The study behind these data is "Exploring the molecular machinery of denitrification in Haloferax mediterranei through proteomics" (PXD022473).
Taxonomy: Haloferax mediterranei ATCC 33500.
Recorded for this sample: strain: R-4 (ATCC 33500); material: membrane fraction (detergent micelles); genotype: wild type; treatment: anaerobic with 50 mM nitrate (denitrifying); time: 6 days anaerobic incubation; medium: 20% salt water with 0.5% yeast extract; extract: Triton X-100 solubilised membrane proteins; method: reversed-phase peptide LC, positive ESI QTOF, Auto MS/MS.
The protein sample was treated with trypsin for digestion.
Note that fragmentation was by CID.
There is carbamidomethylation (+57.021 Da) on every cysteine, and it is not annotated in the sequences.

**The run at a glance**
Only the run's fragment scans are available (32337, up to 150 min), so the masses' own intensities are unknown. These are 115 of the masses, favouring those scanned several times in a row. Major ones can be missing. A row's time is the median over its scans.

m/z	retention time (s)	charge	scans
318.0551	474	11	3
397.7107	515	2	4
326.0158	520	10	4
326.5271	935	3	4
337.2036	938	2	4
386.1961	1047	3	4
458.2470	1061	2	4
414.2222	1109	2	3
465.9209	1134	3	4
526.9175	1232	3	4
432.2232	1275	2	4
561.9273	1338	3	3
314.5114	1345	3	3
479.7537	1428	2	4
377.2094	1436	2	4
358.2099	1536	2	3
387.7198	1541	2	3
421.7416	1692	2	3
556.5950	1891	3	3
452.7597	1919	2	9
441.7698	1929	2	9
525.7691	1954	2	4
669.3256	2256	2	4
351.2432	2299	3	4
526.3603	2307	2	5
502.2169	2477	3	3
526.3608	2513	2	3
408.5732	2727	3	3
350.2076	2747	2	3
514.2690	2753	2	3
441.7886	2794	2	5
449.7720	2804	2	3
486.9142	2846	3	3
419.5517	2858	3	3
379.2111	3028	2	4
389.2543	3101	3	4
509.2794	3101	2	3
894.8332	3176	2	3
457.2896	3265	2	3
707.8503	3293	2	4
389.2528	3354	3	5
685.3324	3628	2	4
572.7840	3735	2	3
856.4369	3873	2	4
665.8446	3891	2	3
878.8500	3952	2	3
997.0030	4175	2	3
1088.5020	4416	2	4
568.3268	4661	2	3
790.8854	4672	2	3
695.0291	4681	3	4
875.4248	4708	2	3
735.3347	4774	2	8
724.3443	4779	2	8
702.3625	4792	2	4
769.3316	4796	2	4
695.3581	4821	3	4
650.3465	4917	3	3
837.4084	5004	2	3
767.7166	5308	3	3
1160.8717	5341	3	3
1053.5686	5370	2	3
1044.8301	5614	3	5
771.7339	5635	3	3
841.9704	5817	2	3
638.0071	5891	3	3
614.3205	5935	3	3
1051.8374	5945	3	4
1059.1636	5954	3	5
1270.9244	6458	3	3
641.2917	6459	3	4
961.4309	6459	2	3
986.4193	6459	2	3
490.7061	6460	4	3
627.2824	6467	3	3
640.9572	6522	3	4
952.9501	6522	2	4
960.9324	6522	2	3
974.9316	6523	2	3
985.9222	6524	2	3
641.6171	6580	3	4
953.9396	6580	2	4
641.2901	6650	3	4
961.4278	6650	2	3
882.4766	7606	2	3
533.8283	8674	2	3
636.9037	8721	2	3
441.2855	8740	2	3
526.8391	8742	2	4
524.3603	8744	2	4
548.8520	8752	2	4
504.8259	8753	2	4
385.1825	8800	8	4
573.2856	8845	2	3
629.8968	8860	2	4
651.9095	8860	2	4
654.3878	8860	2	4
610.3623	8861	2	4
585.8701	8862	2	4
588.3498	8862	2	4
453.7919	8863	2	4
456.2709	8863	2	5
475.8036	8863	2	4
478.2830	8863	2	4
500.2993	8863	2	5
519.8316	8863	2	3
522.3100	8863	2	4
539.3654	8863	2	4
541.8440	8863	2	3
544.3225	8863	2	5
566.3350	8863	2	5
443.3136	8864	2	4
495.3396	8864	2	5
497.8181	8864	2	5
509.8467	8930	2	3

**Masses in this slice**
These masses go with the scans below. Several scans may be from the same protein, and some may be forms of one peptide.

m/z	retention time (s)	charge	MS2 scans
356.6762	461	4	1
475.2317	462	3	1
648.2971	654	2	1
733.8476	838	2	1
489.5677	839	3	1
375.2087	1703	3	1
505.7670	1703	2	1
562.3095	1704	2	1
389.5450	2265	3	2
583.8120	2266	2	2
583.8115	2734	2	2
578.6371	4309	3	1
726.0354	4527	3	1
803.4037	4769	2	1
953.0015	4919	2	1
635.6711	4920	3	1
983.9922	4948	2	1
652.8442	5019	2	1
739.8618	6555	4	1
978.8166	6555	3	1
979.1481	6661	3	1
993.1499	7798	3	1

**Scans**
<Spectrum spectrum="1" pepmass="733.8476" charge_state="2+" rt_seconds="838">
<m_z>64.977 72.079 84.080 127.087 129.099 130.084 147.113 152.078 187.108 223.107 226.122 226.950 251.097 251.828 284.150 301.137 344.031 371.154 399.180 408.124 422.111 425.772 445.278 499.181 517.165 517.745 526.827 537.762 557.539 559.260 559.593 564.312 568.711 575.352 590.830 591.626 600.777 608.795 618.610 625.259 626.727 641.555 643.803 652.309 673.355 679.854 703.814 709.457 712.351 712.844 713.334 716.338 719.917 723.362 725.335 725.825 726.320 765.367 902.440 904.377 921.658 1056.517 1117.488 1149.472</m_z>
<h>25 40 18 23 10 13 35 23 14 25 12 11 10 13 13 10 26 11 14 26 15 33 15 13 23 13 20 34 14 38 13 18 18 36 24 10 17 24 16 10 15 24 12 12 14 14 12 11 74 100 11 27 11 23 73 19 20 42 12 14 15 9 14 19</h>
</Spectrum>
Proposed peptide: YSVSGAHSDTGSK(carb)K [90%]
From: Small ribosomal subunit protein eS19 (rps19R, I3R5X7)
What each peak is: 72.079 is imm. V, 84.080 is imm. K-NH3, 130.084 is y1-NH3, 147.113 is y1, 223.107 is a2, 251.097 is b2, 559.260 is y11²⁺, 608.795 is y12²⁺, 643.803 is y13-NH3²⁺, 652.309 is y13²⁺, 725.335 is p-NH3²⁺, 765.367 is y7, 904.377 is b9, 1149.472 is b12

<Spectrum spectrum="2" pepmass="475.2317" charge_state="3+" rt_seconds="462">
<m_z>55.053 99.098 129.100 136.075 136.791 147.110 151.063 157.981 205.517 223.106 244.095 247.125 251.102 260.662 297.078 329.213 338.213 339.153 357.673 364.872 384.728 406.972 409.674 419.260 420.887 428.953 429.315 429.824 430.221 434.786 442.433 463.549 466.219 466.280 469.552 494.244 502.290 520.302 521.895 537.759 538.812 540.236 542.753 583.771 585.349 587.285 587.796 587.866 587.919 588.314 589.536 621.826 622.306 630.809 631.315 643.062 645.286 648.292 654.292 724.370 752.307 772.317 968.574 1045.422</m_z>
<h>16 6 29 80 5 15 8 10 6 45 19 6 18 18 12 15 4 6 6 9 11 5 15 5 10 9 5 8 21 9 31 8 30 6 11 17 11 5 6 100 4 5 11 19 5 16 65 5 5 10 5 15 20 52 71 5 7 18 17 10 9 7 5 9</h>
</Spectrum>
Against scan 1, this peptide measures about 43.01 Da lighter. The peaks in common include that scan's b2. Shifted by that mass, divided by the ion's charge: that scan's y11²⁺ to 537.759, y13²⁺ to 630.809.
Proposed peptide: YSVSGAHSDTGSKK [99%]
From: Small ribosomal subunit protein eS19 (rps19R, I3R5X7)
What each peak is: 129.100 is y1-H2O, 136.075 is imm. Y, 223.106 is a2, 251.102 is b2, 419.260 is y4, 430.221 is y8²⁺, 469.552 is p-NH3³⁺, 494.244 is y10²⁺, 502.290 is y5-H2O, 520.302 is y5, 537.759 is y11²⁺, 622.306 is y13-NH3²⁺, 630.809 is y13²⁺, 631.315 is y13²⁺ iso1

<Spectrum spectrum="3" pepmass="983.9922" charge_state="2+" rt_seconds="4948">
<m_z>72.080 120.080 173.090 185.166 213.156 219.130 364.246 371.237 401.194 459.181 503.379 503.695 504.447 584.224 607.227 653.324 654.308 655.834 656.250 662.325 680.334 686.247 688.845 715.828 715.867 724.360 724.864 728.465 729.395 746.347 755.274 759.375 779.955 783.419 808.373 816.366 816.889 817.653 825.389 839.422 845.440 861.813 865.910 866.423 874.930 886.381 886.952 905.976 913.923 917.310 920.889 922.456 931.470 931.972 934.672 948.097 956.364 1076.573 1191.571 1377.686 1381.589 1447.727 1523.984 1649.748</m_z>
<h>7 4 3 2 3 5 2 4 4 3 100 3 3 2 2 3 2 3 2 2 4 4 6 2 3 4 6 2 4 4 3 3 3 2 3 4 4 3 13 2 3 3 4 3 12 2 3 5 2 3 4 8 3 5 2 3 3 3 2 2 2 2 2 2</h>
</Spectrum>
Proposed peptide: RITAEGTSFLDNAASDVLS [99%]
From: Small ribosomal subunit protein eS19 (rps19R, I3R5X7)
What each peak is: 72.080 is imm. V, 120.080 is imm. F, 219.130 is y2, 371.237 is b3, 653.324 is b12²⁺, 662.325 is y7, 680.334 is b13-NH3²⁺, 688.845 is b13²⁺, 724.360 is b14²⁺, 724.864 is b14²⁺ iso1, 729.395 is b7, 759.375 is b15-NH3²⁺, 816.889 is b16-NH3²⁺, 825.389 is b16²⁺, 865.910 is b17-H2O²⁺, 866.423 is b17-NH3²⁺, 874.930 is b17²⁺, 922.456 is b18-H2O²⁺, 931.470 is b18²⁺, 931.972 is b18²⁺ iso1, 1076.573 is b10, 1447.727 is b14, 1649.748 is b16

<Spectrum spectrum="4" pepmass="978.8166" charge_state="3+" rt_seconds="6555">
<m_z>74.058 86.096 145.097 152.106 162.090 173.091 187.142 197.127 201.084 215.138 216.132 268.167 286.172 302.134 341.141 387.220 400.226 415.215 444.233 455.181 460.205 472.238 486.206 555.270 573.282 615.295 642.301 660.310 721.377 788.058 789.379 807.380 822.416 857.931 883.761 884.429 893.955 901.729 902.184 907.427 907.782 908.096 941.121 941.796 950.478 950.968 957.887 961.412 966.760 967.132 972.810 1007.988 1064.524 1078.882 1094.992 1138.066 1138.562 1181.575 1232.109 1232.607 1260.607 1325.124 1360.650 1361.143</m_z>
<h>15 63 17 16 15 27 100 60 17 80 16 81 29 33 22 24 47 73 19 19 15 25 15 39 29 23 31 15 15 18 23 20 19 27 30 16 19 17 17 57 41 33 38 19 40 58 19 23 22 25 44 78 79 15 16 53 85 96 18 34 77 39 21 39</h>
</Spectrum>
Proposed peptide: ITAEGTSFLDNAASDVLSDLDRPELER [99%]
From: Small ribosomal subunit protein eS19 (rps19R, I3R5X7)
What each peak is: 86.096 is imm. L/I, 145.097 is int TA-CO, 173.091 is int TA, 187.142 is a2, 197.127 is b2-H2O, 201.084 is int AE, 215.138 is b2, 268.167 is b3-H2O, 286.172 is b3, 302.134 is int TAE, 387.220 is a4, 400.226 is y6²⁺, 415.215 is b4, 472.238 is b5, 555.270 is b6-H2O, 573.282 is b6, 615.295 is y10²⁺, 642.301 is b7-H2O, 660.310 is b7, 721.377 is y12²⁺, 789.379 is b8-H2O, 807.380 is b8, 822.416 is y14²⁺, 857.931 is y15²⁺, 884.429 is y16-H2O²⁺, 941.121 is y26³⁺, 950.478 is y17²⁺, 972.810 is p-H2O³⁺, 1007.988 is y18²⁺, 1064.524 is y19²⁺, 1138.066 is y20²⁺, 1138.562 is y20²⁺ iso1, 1181.575 is y21²⁺, 1232.109 is y22²⁺, 1232.607 is y22²⁺ iso1, 1260.607 is y23²⁺, 1325.124 is y24²⁺, 1360.650 is y25²⁺, 1361.143 is y25²⁺ iso1

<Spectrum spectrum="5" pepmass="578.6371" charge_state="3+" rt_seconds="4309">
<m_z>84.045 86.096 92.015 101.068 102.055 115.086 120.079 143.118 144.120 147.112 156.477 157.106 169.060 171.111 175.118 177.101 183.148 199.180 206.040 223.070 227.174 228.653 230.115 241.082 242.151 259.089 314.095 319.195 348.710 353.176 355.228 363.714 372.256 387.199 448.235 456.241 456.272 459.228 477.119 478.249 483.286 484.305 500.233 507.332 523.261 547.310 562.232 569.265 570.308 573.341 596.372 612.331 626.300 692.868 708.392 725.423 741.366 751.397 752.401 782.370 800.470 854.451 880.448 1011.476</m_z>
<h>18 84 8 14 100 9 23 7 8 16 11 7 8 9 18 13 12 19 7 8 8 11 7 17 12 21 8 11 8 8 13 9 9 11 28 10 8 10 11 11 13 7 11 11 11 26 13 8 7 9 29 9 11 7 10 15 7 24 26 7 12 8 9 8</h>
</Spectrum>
Proposed peptide: LLQQLEEEGFVETAK [99%]
From: Small ribosomal subunit protein eS19 (rps19R, I3R5X7)
What each peak is: 86.096 is imm. L/I, 102.055 is imm. E, 120.079 is imm. F, 147.112 is y1, 199.180 is a2, 227.174 is b2, 319.195 is y3, 355.228 is b3, 448.235 is y4, 483.286 is b4, 500.233 is int QLEE, 547.310 is y5, 596.372 is b5, 626.300 is y11²⁺, 708.392 is b6-NH3, 725.423 is b6, 751.397 is y7, 854.451 is b7, 880.448 is y8

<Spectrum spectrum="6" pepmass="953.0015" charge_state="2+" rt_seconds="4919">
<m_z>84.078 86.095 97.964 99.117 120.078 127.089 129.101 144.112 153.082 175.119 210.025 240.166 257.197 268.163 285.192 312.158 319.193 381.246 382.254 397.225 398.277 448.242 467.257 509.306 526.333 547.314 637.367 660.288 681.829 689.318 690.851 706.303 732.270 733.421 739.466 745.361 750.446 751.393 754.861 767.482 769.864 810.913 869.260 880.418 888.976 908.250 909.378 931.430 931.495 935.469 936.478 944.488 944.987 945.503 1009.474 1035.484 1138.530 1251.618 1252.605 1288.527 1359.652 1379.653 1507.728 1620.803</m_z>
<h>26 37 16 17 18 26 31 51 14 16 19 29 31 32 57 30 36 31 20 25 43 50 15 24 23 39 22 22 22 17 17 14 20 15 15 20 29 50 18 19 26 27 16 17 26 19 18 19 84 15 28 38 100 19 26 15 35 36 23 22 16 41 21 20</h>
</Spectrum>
Relative to scan 5, the neutral mass is about 171.10 Da heavier. Shared peaks include that scan's y3, y4, y5 and y7. Shifted by that mass: scan 5's b2 to 398.277 (b3 here), b3 to 526.333 (b4 here), b5 to 767.482 (b6 here).
Proposed peptide: K(carb)LLQQLEEEGFVETAK [90%]
From: Small ribosomal subunit protein eS19 (rps19R, I3R5X7)
What each peak is: 86.095 is imm. L/I, 120.078 is imm. F, 129.101 is y1-H2O, 144.112 is a1, 257.197 is a2, 268.163 is b2-NH3, 285.192 is b2, 319.193 is y3, 381.246 is b3-NH3, 398.277 is b3, 448.242 is y4, 509.306 is b4-NH3, 526.333 is b4, 547.314 is y5, 637.367 is b5-NH3, 681.829 is y12-NH3²⁺, 745.361 is y13-H2O²⁺, 750.446 is b6-NH3, 751.393 is y7, 767.482 is b6, 810.913 is y14²⁺, 944.488 is p-NH3²⁺, 1009.474 is y9, 1138.530 is y10, 1251.618 is y11, 1379.653 is y12, 1507.728 is y13, 1620.803 is y14

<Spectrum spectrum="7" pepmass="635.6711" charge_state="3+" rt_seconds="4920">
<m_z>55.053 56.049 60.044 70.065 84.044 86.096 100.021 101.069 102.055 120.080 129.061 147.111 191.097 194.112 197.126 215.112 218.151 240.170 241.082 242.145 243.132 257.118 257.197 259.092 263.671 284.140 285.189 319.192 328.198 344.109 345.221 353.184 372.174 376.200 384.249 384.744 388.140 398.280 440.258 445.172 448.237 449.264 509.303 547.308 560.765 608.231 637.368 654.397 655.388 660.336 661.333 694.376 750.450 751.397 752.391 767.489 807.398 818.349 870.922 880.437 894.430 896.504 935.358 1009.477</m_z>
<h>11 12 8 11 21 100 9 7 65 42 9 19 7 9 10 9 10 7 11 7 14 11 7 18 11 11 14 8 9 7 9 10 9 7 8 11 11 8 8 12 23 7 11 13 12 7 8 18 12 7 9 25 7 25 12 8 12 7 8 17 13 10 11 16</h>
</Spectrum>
Proposed peptide: K(carb)LLQQLEEEGFVETAK [45%]; alternatively (carb)-KLLQQLEEEGFVETAK [45%]
Localization is not certain.
From: Small ribosomal subunit protein eS19 (rps19R, I3R5X7)
What each peak is under the best match: 84.044 is imm. E-H2O, 86.096 is imm. L/I, 102.055 is imm. E, 120.080 is imm. F, 147.111 is y1, 218.151 is y2, 241.082 is int EE-H2O, 243.132 is int LE, 257.197 is a2, 259.092 is int EE, 263.671 is b4²⁺, 285.189 is b2, 319.192 is y3, 372.174 is int LEE, 376.200 is y7²⁺, 384.249 is b6²⁺, 398.280 is b3, 440.258 is b7-NH3²⁺, 448.237 is y4, 509.303 is b4-NH3, 547.308 is y5, 560.765 is y10-H2O²⁺, 637.368 is b5-NH3, 654.397 is b5, 694.376 is y6, 750.450 is b6-NH3, 751.397 is y7, 767.489 is b6, 880.437 is y8, 896.504 is b7, 1009.477 is y9

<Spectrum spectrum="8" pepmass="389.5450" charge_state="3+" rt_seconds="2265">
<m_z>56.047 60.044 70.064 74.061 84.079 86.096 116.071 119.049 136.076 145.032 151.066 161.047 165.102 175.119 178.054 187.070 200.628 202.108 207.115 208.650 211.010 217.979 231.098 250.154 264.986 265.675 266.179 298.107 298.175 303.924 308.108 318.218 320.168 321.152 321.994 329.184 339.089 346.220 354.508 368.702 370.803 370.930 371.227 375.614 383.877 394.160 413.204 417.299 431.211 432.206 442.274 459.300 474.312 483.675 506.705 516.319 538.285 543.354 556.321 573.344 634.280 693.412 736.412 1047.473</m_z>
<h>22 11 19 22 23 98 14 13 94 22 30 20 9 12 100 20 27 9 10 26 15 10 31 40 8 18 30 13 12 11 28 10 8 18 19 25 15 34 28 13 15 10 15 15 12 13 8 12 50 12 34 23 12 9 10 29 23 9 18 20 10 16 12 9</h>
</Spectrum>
Proposed peptide: LSTEYGGLK(carb)R [90%]
From: Small ribosomal subunit protein eS19 (rps19R, I3R5X7)
What each peak is: 60.044 is imm. S, 86.096 is imm. L/I, 136.076 is imm. Y, 165.102 is y2-NH3²⁺, 175.119 is y1, 250.154 is y4-NH3²⁺, 346.220 is y2, 368.702 is y6²⁺, 394.160 is int TEY, 413.204 is b4-H2O, 431.211 is b4, 442.274 is y3-NH3, 459.300 is y3, 516.319 is y4, 556.321 is y5-NH3, 573.344 is y5, 736.412 is y6

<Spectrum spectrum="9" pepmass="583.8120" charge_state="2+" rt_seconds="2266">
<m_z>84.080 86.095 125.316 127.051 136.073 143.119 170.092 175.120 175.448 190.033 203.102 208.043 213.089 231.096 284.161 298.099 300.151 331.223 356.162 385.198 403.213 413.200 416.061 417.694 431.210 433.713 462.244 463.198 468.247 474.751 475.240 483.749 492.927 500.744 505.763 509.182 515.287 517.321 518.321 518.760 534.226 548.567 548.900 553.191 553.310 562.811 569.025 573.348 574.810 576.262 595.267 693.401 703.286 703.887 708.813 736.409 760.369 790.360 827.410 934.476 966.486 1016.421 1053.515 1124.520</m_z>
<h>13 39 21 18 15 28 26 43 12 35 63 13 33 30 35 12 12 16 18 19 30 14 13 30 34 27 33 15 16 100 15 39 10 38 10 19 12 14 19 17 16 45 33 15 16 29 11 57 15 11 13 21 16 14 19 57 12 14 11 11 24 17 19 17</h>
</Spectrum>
The same neutral mass as scan 8, in a different charge state and at about the same time. The peaks in common include scan 8's b4, y1, y5 and y6.
Proposed peptide: LSTEYGGLK(carb)R [75%]
From: Small ribosomal subunit protein eS19 (rps19R, I3R5X7), if the peptide is right
What each peak is: 86.095 is imm. L/I, 136.073 is imm. Y, 175.120 is y1, 284.161 is b3-H2O, 403.213 is a4, 413.200 is b4-H2O, 431.210 is b4, 474.751 is y8-H2O²⁺, 475.240 is y8-NH3²⁺, 483.749 is y8²⁺, 518.760 is y9-NH3²⁺, 573.348 is y5, 574.810 is p-H2O²⁺, 576.262 is b5-H2O, 736.409 is y6, 966.486 is y8, 1053.515 is y9

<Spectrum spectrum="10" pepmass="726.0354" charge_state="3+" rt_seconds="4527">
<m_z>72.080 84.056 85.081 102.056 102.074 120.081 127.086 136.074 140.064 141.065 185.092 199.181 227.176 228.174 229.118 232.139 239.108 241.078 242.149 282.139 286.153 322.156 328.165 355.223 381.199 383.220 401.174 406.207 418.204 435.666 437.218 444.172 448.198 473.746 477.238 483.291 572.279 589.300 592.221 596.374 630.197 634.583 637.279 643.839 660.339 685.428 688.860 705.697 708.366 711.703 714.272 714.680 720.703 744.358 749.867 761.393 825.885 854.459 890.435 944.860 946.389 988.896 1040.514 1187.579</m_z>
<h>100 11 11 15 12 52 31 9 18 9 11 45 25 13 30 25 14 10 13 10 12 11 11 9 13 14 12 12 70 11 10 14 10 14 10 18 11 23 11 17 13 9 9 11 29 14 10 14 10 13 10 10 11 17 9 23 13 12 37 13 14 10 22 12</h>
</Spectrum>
Against scan 5, this peptide measures about 442.19 Da heavier. Shared peaks include scan 5's b2, b4, b5 and b7. Moved by the same mass: scan 5's y1 to 589.300 (y5 here), y3 to 761.393 (y7 here), y4 to 890.435 (y8 here).
Proposed peptide: LLQQLEEEGFVETAK(carb)GEGR [90%]
From: Small ribosomal subunit protein eS19 (rps19R, I3R5X7)
What each peak is: 72.080 is imm. V, 102.056 is imm. E, 120.081 is imm. F, 199.181 is a2, 227.176 is b2, 229.118 is int VE, 232.139 is y2, 242.149 is int LQ, 286.153 is y5-H2O²⁺, 322.156 is y6-NH3²⁺, 381.199 is y7²⁺, 401.174 is y4-NH3, 418.204 is y4, 483.291 is b4, 572.279 is y5-NH3, 589.300 is y5, 596.374 is b5, 660.339 is y6, 744.358 is y7-NH3, 761.393 is y7, 854.459 is b7, 890.435 is y8, 1040.514 is b9, 1187.579 is b10

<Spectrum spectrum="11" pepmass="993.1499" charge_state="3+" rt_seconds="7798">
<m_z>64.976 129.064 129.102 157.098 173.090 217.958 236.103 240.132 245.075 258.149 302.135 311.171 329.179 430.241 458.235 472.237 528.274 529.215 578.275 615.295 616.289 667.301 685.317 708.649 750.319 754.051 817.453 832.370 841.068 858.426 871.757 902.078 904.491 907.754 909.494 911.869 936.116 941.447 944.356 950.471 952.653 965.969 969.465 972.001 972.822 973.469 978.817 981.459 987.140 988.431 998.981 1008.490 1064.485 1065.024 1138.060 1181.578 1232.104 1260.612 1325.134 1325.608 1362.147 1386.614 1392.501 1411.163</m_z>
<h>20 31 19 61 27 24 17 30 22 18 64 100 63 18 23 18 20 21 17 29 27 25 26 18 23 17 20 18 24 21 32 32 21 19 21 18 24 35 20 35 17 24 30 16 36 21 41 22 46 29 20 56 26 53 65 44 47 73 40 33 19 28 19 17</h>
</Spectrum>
Proposed peptide: (carb)-ITAEGTSFLDNAASDVLSDLDRPELER [40%]
From: Small ribosomal subunit protein eS19 (rps19R, I3R5X7), if the peptide is right
What each peak is: 129.102 is a1, 157.098 is b1, 240.132 is b2-H2O, 258.149 is b2, 302.135 is int TAE, 311.171 is b3-H2O, 329.179 is b3, 528.274 is y4-H2O, 616.289 is b6, 685.317 is b7-H2O, 950.471 is y17²⁺, 987.140 is p-H2O³⁺, 998.981 is y18-H2O²⁺, 1138.060 is y20²⁺, 1181.578 is y21²⁺, 1232.104 is y22²⁺, 1260.612 is y23²⁺, 1325.134 is y24²⁺, 1411.163 is y26²⁺

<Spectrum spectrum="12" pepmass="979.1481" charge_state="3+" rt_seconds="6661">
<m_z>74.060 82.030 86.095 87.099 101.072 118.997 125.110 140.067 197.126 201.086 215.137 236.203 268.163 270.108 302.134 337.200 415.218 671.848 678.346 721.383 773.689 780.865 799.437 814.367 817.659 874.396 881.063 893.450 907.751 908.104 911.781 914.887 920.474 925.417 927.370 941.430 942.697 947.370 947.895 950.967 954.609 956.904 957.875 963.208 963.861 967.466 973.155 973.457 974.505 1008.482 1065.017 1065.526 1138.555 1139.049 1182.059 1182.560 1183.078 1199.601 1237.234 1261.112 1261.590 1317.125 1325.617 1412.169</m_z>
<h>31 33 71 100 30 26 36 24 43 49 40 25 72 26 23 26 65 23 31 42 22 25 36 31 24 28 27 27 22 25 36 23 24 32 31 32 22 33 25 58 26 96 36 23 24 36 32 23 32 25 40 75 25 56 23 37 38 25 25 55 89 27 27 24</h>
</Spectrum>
Relative to scan 4, this peptide measures about 0.99 Da heavier. Shared peaks include scan 4's b2, b4 and y12²⁺. Moved by the same mass, divided by the ion's charge: scan 4's y17²⁺ to 950.967, y18²⁺ to 1008.482, y19²⁺ to 1065.017, y20²⁺ to 1138.555, y21²⁺ to 1182.059.
Proposed peptide: ITAEGTSFLDN(deam)AASDVLSDLDRPELER [90%]
From: Small ribosomal subunit protein eS19 (rps19R, I3R5X7)
What each peak is: 74.060 is imm. T, 86.095 is imm. L/I, 197.126 is b2-H2O, 215.137 is b2, 268.163 is b3-H2O, 302.134 is int TAE, 415.218 is b4, 671.848 is y11²⁺, 721.383 is y12²⁺, 799.437 is y6, 893.450 is y16²⁺, 920.474 is b9, 950.967 is y17²⁺, 973.155 is p-H2O³⁺, 973.457 is p-NH3³⁺, 1008.482 is y18²⁺, 1065.017 is y19²⁺, 1065.526 is y19²⁺ iso1, 1138.555 is y20²⁺, 1139.049 is y20²⁺ iso1, 1182.059 is y21²⁺, 1182.560 is y21²⁺ iso1, 1261.112 is y23²⁺, 1317.125 is y24-NH3²⁺, 1325.617 is y24²⁺

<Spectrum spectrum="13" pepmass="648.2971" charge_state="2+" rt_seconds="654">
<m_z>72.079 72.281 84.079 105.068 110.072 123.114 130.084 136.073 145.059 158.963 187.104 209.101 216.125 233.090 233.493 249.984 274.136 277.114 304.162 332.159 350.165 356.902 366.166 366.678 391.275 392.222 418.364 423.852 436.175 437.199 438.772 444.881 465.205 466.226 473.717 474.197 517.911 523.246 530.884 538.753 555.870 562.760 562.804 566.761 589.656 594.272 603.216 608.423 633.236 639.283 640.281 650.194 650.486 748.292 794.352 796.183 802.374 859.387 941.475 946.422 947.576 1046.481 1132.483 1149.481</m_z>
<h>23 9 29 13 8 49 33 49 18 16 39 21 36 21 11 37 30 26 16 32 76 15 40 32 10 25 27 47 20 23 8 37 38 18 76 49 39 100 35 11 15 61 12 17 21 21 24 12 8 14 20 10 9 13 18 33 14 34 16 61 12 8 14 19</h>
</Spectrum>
Against scan 2, this peptide measures about 128.09 Da lighter. Moved by the same mass, divided by the ion's charge: that scan's y8²⁺ to 366.166 (y7²⁺ here), y11²⁺ to 473.717 (y10²⁺ here), y13²⁺ to 566.761 (y12²⁺ here).
Proposed peptide: YSVSGAHSDTGSK [99%]
From: Small ribosomal subunit protein eS19 (rps19R, I3R5X7)
What each peak is: 72.079 is imm. V, 84.079 is imm. K-NH3, 110.072 is imm. H, 130.084 is y1-NH3, 136.073 is imm. Y, 145.059 is int SG, 209.101 is int AH, 233.090 is b2-H2O, 274.136 is y3-NH3, 332.159 is b3-H2O, 350.165 is b3, 366.166 is y7²⁺, 437.199 is b4, 465.205 is y10-NH3²⁺, 473.717 is y10²⁺, 523.246 is y11²⁺, 566.761 is y12²⁺, 594.272 is y6, 639.283 is p-H2O²⁺, 802.374 is y8, 859.387 is y9, 946.422 is y10, 1149.481 is b12

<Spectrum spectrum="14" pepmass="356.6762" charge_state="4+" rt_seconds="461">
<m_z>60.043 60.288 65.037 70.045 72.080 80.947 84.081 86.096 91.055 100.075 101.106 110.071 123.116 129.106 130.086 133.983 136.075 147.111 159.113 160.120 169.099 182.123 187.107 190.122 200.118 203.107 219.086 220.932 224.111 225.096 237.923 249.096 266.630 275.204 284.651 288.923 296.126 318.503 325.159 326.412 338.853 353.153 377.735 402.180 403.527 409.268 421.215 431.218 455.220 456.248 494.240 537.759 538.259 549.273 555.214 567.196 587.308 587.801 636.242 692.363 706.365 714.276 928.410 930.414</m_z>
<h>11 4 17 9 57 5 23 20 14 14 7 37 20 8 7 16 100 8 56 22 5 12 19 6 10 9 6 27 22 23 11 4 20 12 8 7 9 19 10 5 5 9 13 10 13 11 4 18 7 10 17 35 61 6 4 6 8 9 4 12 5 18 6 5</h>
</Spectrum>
Proposed peptide: YSVSGAHSDTGSKK [90%]
From: Small ribosomal subunit protein eS19 (rps19R, I3R5X7)
What each peak is: 60.043 is imm. S, 72.080 is imm. V, 84.081 is imm. K-NH3, 101.106 is imm. K, 110.071 is imm. H, 130.086 is y1-NH3, 136.075 is imm. Y, 147.111 is y1, 275.204 is y2, 353.153 is int SGAH, 494.240 is y10²⁺, 537.759 is y11²⁺

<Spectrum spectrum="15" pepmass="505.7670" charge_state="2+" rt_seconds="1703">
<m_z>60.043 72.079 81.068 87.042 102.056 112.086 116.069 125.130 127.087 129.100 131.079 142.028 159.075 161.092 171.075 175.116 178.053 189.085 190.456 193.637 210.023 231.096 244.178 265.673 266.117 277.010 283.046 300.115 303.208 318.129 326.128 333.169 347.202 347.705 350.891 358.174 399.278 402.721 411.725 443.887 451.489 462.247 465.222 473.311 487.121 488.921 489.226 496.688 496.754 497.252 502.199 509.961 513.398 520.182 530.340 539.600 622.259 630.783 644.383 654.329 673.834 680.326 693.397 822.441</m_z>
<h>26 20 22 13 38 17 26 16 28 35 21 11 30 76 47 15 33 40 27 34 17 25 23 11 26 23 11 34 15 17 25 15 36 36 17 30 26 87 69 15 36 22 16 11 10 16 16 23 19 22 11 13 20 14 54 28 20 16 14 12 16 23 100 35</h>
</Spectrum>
Proposed peptide: STEYGGLKR [99%]
From: Small ribosomal subunit protein eS19 (rps19R, I3R5X7)
What each peak is: 60.043 is a1, 112.086 is imm. R-NH3, 161.092 is a2, 171.075 is b2-H2O, 175.116 is y1, 189.085 is b2, 231.096 is int TE, 265.673 is y5²⁺, 300.115 is b3-H2O, 303.208 is y2, 318.129 is b3, 347.202 is y6²⁺, 402.721 is y7-H2O²⁺, 411.725 is y7²⁺, 462.247 is y8²⁺, 473.311 is y4, 496.754 is p-H2O²⁺, 497.252 is p-NH3²⁺, 530.340 is y5, 693.397 is y6, 822.441 is y7

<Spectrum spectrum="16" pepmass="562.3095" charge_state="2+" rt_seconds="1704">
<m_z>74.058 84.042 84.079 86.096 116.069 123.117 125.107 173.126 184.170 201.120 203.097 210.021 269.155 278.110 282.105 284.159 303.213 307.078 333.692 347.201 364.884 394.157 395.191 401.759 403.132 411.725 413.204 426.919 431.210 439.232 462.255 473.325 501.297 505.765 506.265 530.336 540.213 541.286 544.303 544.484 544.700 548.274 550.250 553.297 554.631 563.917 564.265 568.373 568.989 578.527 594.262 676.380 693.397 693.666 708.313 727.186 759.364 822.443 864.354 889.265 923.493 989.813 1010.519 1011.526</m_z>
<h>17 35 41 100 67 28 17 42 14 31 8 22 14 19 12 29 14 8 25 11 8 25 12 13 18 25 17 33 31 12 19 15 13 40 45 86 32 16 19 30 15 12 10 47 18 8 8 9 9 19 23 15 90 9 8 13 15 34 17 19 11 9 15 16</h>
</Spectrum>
Compared with scan 8, the neutral mass is about 43.01 Da lighter. Shared peaks include that scan's b4. Shifted by that mass, divided by the ion's charge: scan 8's y2 to 303.213, y5 to 530.336, y6 to 693.397, y6²⁺ to 347.201.
Proposed peptide: LSTEYGGLKR [99%]
From: Small ribosomal subunit protein eS19 (rps19R, I3R5X7)
What each peak is: 74.058 is imm. T, 84.079 is imm. K-NH3, 86.096 is imm. L/I, 173.126 is a2, 201.120 is b2, 278.110 is int YGG, 284.159 is b3-H2O, 303.213 is y2, 347.201 is y6²⁺, 394.157 is int TEY, 411.725 is y7²⁺, 413.204 is b4-H2O, 431.210 is b4, 462.255 is y8²⁺, 473.325 is y4, 505.765 is y9²⁺, 506.265 is y9²⁺ iso1, 530.336 is y5, 553.297 is p-H2O²⁺, 594.262 is b5, 676.380 is y6-NH3, 693.397 is y6, 708.313 is b7, 822.443 is y7, 923.493 is y8, 1010.519 is y9, 1011.526 is y9 iso1

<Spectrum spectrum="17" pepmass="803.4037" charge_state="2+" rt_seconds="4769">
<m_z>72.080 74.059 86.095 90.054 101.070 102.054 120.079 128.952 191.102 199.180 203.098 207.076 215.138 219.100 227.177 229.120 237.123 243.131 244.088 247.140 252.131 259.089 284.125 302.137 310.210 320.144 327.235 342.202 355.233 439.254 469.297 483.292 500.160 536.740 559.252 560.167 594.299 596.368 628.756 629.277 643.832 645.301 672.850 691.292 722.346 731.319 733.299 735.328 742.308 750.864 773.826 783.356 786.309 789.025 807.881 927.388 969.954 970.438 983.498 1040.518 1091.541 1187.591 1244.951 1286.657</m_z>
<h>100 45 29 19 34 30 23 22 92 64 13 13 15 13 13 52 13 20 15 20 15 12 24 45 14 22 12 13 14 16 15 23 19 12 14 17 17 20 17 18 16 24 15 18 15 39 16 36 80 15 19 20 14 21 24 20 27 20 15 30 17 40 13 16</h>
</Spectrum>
Compared with scan 5, the neutral mass is about 128.10 Da lighter. The peaks in common include scan 5's b2, b3, b4 and b5. Shifted by that mass: that scan's y3 to 191.102 (y2 here), y4 to 320.144 (y3 here).
Proposed peptide: LLQQLEEEGFVETA [99%]
From: Small ribosomal subunit protein eS19 (rps19R, I3R5X7)
What each peak is: 72.080 is imm. V, 74.059 is imm. T, 86.095 is imm. L/I, 90.054 is y1, 101.070 is imm. Q, 102.054 is imm. E, 120.079 is imm. F, 191.102 is y2, 199.180 is a2, 227.177 is b2, 302.137 is y3-H2O, 320.144 is y3, 327.235 is a3, 355.233 is b3, 483.292 is b4, 596.368 is b5, 983.498 is b8, 1040.518 is b9, 1187.591 is b10, 1286.657 is b11

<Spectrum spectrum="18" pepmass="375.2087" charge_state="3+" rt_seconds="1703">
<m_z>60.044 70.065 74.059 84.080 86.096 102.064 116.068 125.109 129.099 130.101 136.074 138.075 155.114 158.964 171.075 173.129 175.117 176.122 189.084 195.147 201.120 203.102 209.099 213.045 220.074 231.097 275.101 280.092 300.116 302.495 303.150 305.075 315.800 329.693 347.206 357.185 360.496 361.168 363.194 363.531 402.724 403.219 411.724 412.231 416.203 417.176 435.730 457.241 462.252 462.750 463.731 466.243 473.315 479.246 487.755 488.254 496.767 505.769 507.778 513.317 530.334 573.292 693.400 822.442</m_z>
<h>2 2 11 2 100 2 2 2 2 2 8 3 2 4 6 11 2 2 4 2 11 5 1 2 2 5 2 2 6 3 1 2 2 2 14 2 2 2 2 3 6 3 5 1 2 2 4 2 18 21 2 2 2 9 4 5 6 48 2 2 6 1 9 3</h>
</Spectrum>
Same neutral mass as scan 16, in a different charge state and at about the same time. Recurring here: that scan's y4, y5, y6, y6²⁺, y7, y7²⁺, y8²⁺ and y9²⁺.
Proposed peptide: LSTEYGGLKR [99%]
From: Small ribosomal subunit protein eS19 (rps19R, I3R5X7)
What each peak is: 60.044 is imm. S, 74.059 is imm. T, 84.080 is imm. K-NH3, 86.096 is imm. L/I, 136.074 is imm. Y, 171.075 is int ST-H2O, 173.129 is a2, 175.117 is y1, 189.084 is int ST, 201.120 is b2, 203.102 is int TE-CO, 231.097 is int TE, 347.206 is y6²⁺, 402.724 is y7-H2O²⁺, 403.219 is y7-NH3²⁺, 411.724 is y7²⁺, 462.252 is y8²⁺, 466.243 is b9-H2O²⁺, 473.315 is y4, 496.767 is y9-H2O²⁺, 505.769 is y9²⁺, 513.317 is y5-NH3, 530.334 is y5, 693.400 is y6, 822.442 is y7

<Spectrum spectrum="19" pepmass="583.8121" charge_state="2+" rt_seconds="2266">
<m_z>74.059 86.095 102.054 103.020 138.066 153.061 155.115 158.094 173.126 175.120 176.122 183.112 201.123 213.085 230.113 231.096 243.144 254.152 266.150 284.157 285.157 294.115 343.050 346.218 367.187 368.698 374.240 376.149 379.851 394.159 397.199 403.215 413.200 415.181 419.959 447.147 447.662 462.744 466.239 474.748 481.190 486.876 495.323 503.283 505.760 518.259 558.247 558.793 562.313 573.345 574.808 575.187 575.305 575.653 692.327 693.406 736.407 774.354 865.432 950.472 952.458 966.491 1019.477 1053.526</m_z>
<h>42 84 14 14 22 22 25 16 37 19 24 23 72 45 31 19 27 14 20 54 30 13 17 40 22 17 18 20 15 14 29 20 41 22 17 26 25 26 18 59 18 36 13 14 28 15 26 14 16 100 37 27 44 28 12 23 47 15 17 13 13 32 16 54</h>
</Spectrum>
Same neutral mass as scan 8, at another charge and at about the same time. The peaks in common include scan 8's y1, y2, y5 and y6.
Proposed peptide: LSTEYGGLK(carb)R [90%]
From: Small ribosomal subunit protein eS19 (rps19R, I3R5X7)
What each peak is: 74.059 is imm. T, 86.095 is imm. L/I, 102.054 is imm. E, 158.094 is y1-NH3, 173.126 is a2, 175.120 is y1, 183.112 is b2-H2O, 201.123 is b2, 213.085 is int TE-H2O, 231.096 is int TE, 284.157 is b3-H2O, 346.218 is y2, 376.149 is int TEY-H2O, 394.159 is int TEY, 413.200 is b4-H2O, 474.748 is y8-H2O²⁺, 481.190 is int STEY, 518.259 is y9-H2O²⁺, 573.345 is y5, 574.808 is p-H2O²⁺, 575.305 is p-NH3²⁺, 736.407 is y6, 966.491 is y8, 1053.526 is y9

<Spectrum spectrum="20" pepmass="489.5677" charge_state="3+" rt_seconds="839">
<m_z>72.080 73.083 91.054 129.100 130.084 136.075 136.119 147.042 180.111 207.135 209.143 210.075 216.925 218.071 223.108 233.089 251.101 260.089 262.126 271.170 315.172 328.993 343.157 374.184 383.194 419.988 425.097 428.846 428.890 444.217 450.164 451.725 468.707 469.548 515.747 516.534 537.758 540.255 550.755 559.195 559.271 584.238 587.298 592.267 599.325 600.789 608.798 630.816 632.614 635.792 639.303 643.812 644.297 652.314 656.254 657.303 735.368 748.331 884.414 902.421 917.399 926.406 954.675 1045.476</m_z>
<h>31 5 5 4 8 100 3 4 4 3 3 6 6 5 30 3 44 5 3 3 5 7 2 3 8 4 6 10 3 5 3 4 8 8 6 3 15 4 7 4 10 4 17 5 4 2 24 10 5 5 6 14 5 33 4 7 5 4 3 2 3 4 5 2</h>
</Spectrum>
Proposed peptide: YSVSGAHSDTGSK(carb)K [30%]; alternatively YSVSGAHSDTGSKK(carb) [5%]
Localization is not certain.
From: Small ribosomal subunit protein eS19 (rps19R, I3R5X7), if the peptide is right
What each peak is under the best match: 72.080 is imm. V, 73.083 is imm. V iso1, 129.100 is y1-H2O, 130.084 is y1-NH3, 136.075 is imm. Y, 223.108 is a2, 233.089 is b2-H2O, 251.101 is b2, 374.184 is y7-H2O²⁺, 383.194 is y7²⁺, 451.725 is y8²⁺, 515.747 is y10²⁺, 550.755 is y11-NH3²⁺, 559.271 is y11²⁺, 608.798 is y12²⁺, 643.812 is y13-NH3²⁺, 652.314 is y13²⁺, 884.414 is y8-H2O, 902.421 is y8

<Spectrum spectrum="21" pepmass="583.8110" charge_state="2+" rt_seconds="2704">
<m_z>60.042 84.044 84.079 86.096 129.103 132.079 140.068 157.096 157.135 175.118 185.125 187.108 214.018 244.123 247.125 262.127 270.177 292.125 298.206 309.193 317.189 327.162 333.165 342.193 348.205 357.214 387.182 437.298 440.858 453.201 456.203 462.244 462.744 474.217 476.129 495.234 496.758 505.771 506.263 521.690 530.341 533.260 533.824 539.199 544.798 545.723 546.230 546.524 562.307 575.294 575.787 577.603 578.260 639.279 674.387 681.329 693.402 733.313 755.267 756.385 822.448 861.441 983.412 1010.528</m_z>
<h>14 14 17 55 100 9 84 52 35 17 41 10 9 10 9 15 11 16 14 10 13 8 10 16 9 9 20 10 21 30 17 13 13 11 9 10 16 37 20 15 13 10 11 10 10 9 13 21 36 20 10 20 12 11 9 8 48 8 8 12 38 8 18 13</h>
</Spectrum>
Compared with scan 16, the neutral mass is about 43.00 Da heavier. The peaks in common include that scan's y5, y6, y7, y8²⁺, y9 and y9²⁺. Moved by the same mass: that scan's b4 to 474.217.
Proposed peptide: (carb)-LSTEYGGLKR [90%]
From: Small ribosomal subunit protein eS19 (rps19R, I3R5X7)
What each peak is: 84.044 is imm. E-H2O, 84.079 is imm. K-NH3, 86.096 is imm. L/I, 129.103 is a1, 157.096 is b1, 175.118 is y1, 327.162 is b3-H2O, 456.203 is b4-H2O, 462.244 is y8²⁺, 462.744 is y8²⁺ iso1, 474.217 is b4, 496.758 is b9²⁺, 505.771 is y9²⁺, 530.341 is y5, 575.294 is p-NH3²⁺, 693.402 is y6, 733.313 is b7-H2O, 822.448 is y7, 1010.528 is y9

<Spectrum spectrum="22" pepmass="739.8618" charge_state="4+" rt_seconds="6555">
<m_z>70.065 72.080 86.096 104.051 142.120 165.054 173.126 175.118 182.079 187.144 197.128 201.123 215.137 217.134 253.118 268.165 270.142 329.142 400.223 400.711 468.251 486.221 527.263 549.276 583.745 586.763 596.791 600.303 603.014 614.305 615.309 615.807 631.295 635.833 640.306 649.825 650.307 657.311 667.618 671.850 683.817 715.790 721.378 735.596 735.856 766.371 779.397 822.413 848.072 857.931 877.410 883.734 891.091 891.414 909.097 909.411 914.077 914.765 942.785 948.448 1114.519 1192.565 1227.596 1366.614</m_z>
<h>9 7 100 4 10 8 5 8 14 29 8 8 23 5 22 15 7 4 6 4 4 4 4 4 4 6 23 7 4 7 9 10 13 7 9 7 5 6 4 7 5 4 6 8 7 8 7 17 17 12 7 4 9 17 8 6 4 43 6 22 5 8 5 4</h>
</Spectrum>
Compared with scan 4, this peptide measures about 21.99 Da heavier. Shared peaks include scan 4's b2, y6²⁺, y10²⁺, y12²⁺, y14²⁺ and y15²⁺. Moved by the same mass, divided by the ion's charge: scan 4's y21²⁺ to 1192.565, y26³⁺ to 948.448.
Proposed peptide: ITAEGTSFLDNAASDVLSDLDRPELER with a sodium ion in place of a proton (+21.982 Da); the site is not settled [90%]
From: Small ribosomal subunit protein eS19 (rps19R, I3R5X7)
What each peak is: 70.065 is imm. P, 72.080 is imm. V, 86.096 is imm. L/I, 173.126 is int LS-CO, 175.118 is y1, 187.144 is a2, 197.128 is b2-H2O, 201.123 is int LS, 215.137 is b2, 268.165 is b3-H2O, 400.223 is y6²⁺, 615.309 is y10²⁺, 615.807 is y10²⁺ iso1, 671.850 is y11²⁺, 721.378 is y12²⁺, 735.596 is p-NH3⁴⁺, 766.371 is y20³⁺, 822.413 is y14²⁺, 848.072 is y23³⁺, 857.931 is y15²⁺, 891.091 is y24³⁺, 914.765 is y25³⁺, 948.448 is y26³⁺, 1192.565 is y21²⁺

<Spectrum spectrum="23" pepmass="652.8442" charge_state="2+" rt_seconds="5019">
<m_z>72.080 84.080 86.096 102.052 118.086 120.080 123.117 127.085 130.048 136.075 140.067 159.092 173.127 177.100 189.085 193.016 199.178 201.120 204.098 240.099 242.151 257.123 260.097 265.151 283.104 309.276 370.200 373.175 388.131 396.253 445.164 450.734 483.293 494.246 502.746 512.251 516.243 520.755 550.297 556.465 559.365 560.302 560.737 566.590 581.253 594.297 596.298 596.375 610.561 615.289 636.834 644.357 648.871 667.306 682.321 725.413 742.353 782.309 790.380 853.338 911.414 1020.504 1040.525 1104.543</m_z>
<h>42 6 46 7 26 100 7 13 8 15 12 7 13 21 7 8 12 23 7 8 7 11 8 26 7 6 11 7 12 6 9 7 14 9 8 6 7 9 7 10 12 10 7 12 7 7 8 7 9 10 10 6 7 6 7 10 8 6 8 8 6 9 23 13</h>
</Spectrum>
Relative to scan 17, this peptide measures about 301.12 Da lighter. Recurring here: scan 17's b4, b5 and b9.
Proposed peptide: LLQQLEEEGFV [98%]
From: Small ribosomal subunit protein eS19 (rps19R, I3R5X7)
What each peak is: 72.080 is imm. V, 86.096 is imm. L/I, 118.086 is y1, 120.080 is imm. F, 199.178 is a2, 265.151 is y2, 388.131 is int EEE, 483.293 is b4, 596.375 is b5, 725.413 is b6, 1040.525 is b9

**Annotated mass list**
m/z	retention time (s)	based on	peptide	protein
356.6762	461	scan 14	YSVSGAHSDTGSKK	rps19R
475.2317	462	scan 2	YSVSGAHSDTGSKK	rps19R
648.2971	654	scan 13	YSVSGAHSDTGSK	rps19R
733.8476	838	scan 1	YSVSGAHSDTGSK(carb)K	rps19R
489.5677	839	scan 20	YSVSGAHSDTGSK(carb)K (only a guess)	rps19R, if the peptide is right
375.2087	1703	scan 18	LSTEYGGLKR	rps19R
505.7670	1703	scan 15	STEYGGLKR	rps19R
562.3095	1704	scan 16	LSTEYGGLKR	rps19R
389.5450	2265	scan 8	LSTEYGGLK(carb)R	rps19R
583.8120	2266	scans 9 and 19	LSTEYGGLK(carb)R	rps19R
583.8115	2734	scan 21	(carb)-LSTEYGGLKR	rps19R
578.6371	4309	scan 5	LLQQLEEEGFVETAK	rps19R
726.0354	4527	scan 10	LLQQLEEEGFVETAK(carb)GEGR	rps19R
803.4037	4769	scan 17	LLQQLEEEGFVETA	rps19R
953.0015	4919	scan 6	K(carb)LLQQLEEEGFVETAK	rps19R
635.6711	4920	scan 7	K(carb)LLQQLEEEGFVETAK (site uncertain)	rps19R
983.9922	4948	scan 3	RITAEGTSFLDNAASDVLS	rps19R
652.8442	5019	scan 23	LLQQLEEEGFV	rps19R
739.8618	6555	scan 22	ITAEGTSFLDNAASDVLSDLDRPELER with a sodium ion in place of a proton (+21.982 Da) (unlocalised)	rps19R
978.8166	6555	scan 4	ITAEGTSFLDNAASDVLSDLDRPELER	rps19R
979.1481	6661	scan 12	ITAEGTSFLDN(deam)AASDVLSDLDRPELER	rps19R
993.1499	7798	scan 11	(carb)-ITAEGTSFLDNAASDVLSDLDRPELER (only a guess)	rps19R, if the peptide is right

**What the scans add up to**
- Scans 1, 2, 3, 4, 5, 6, 7, 8, 10, 12, 13, 14, 15, 16, 17, 18, 19, 21, 22 and 23: 11 peptides of Small ribosomal subunit protein eS19 (rps19R, I3R5X7). These scans cover residues 71-80, 85-98 and 102-149 of its 151 residues. Scans 9, 11 and 20 may belong here too.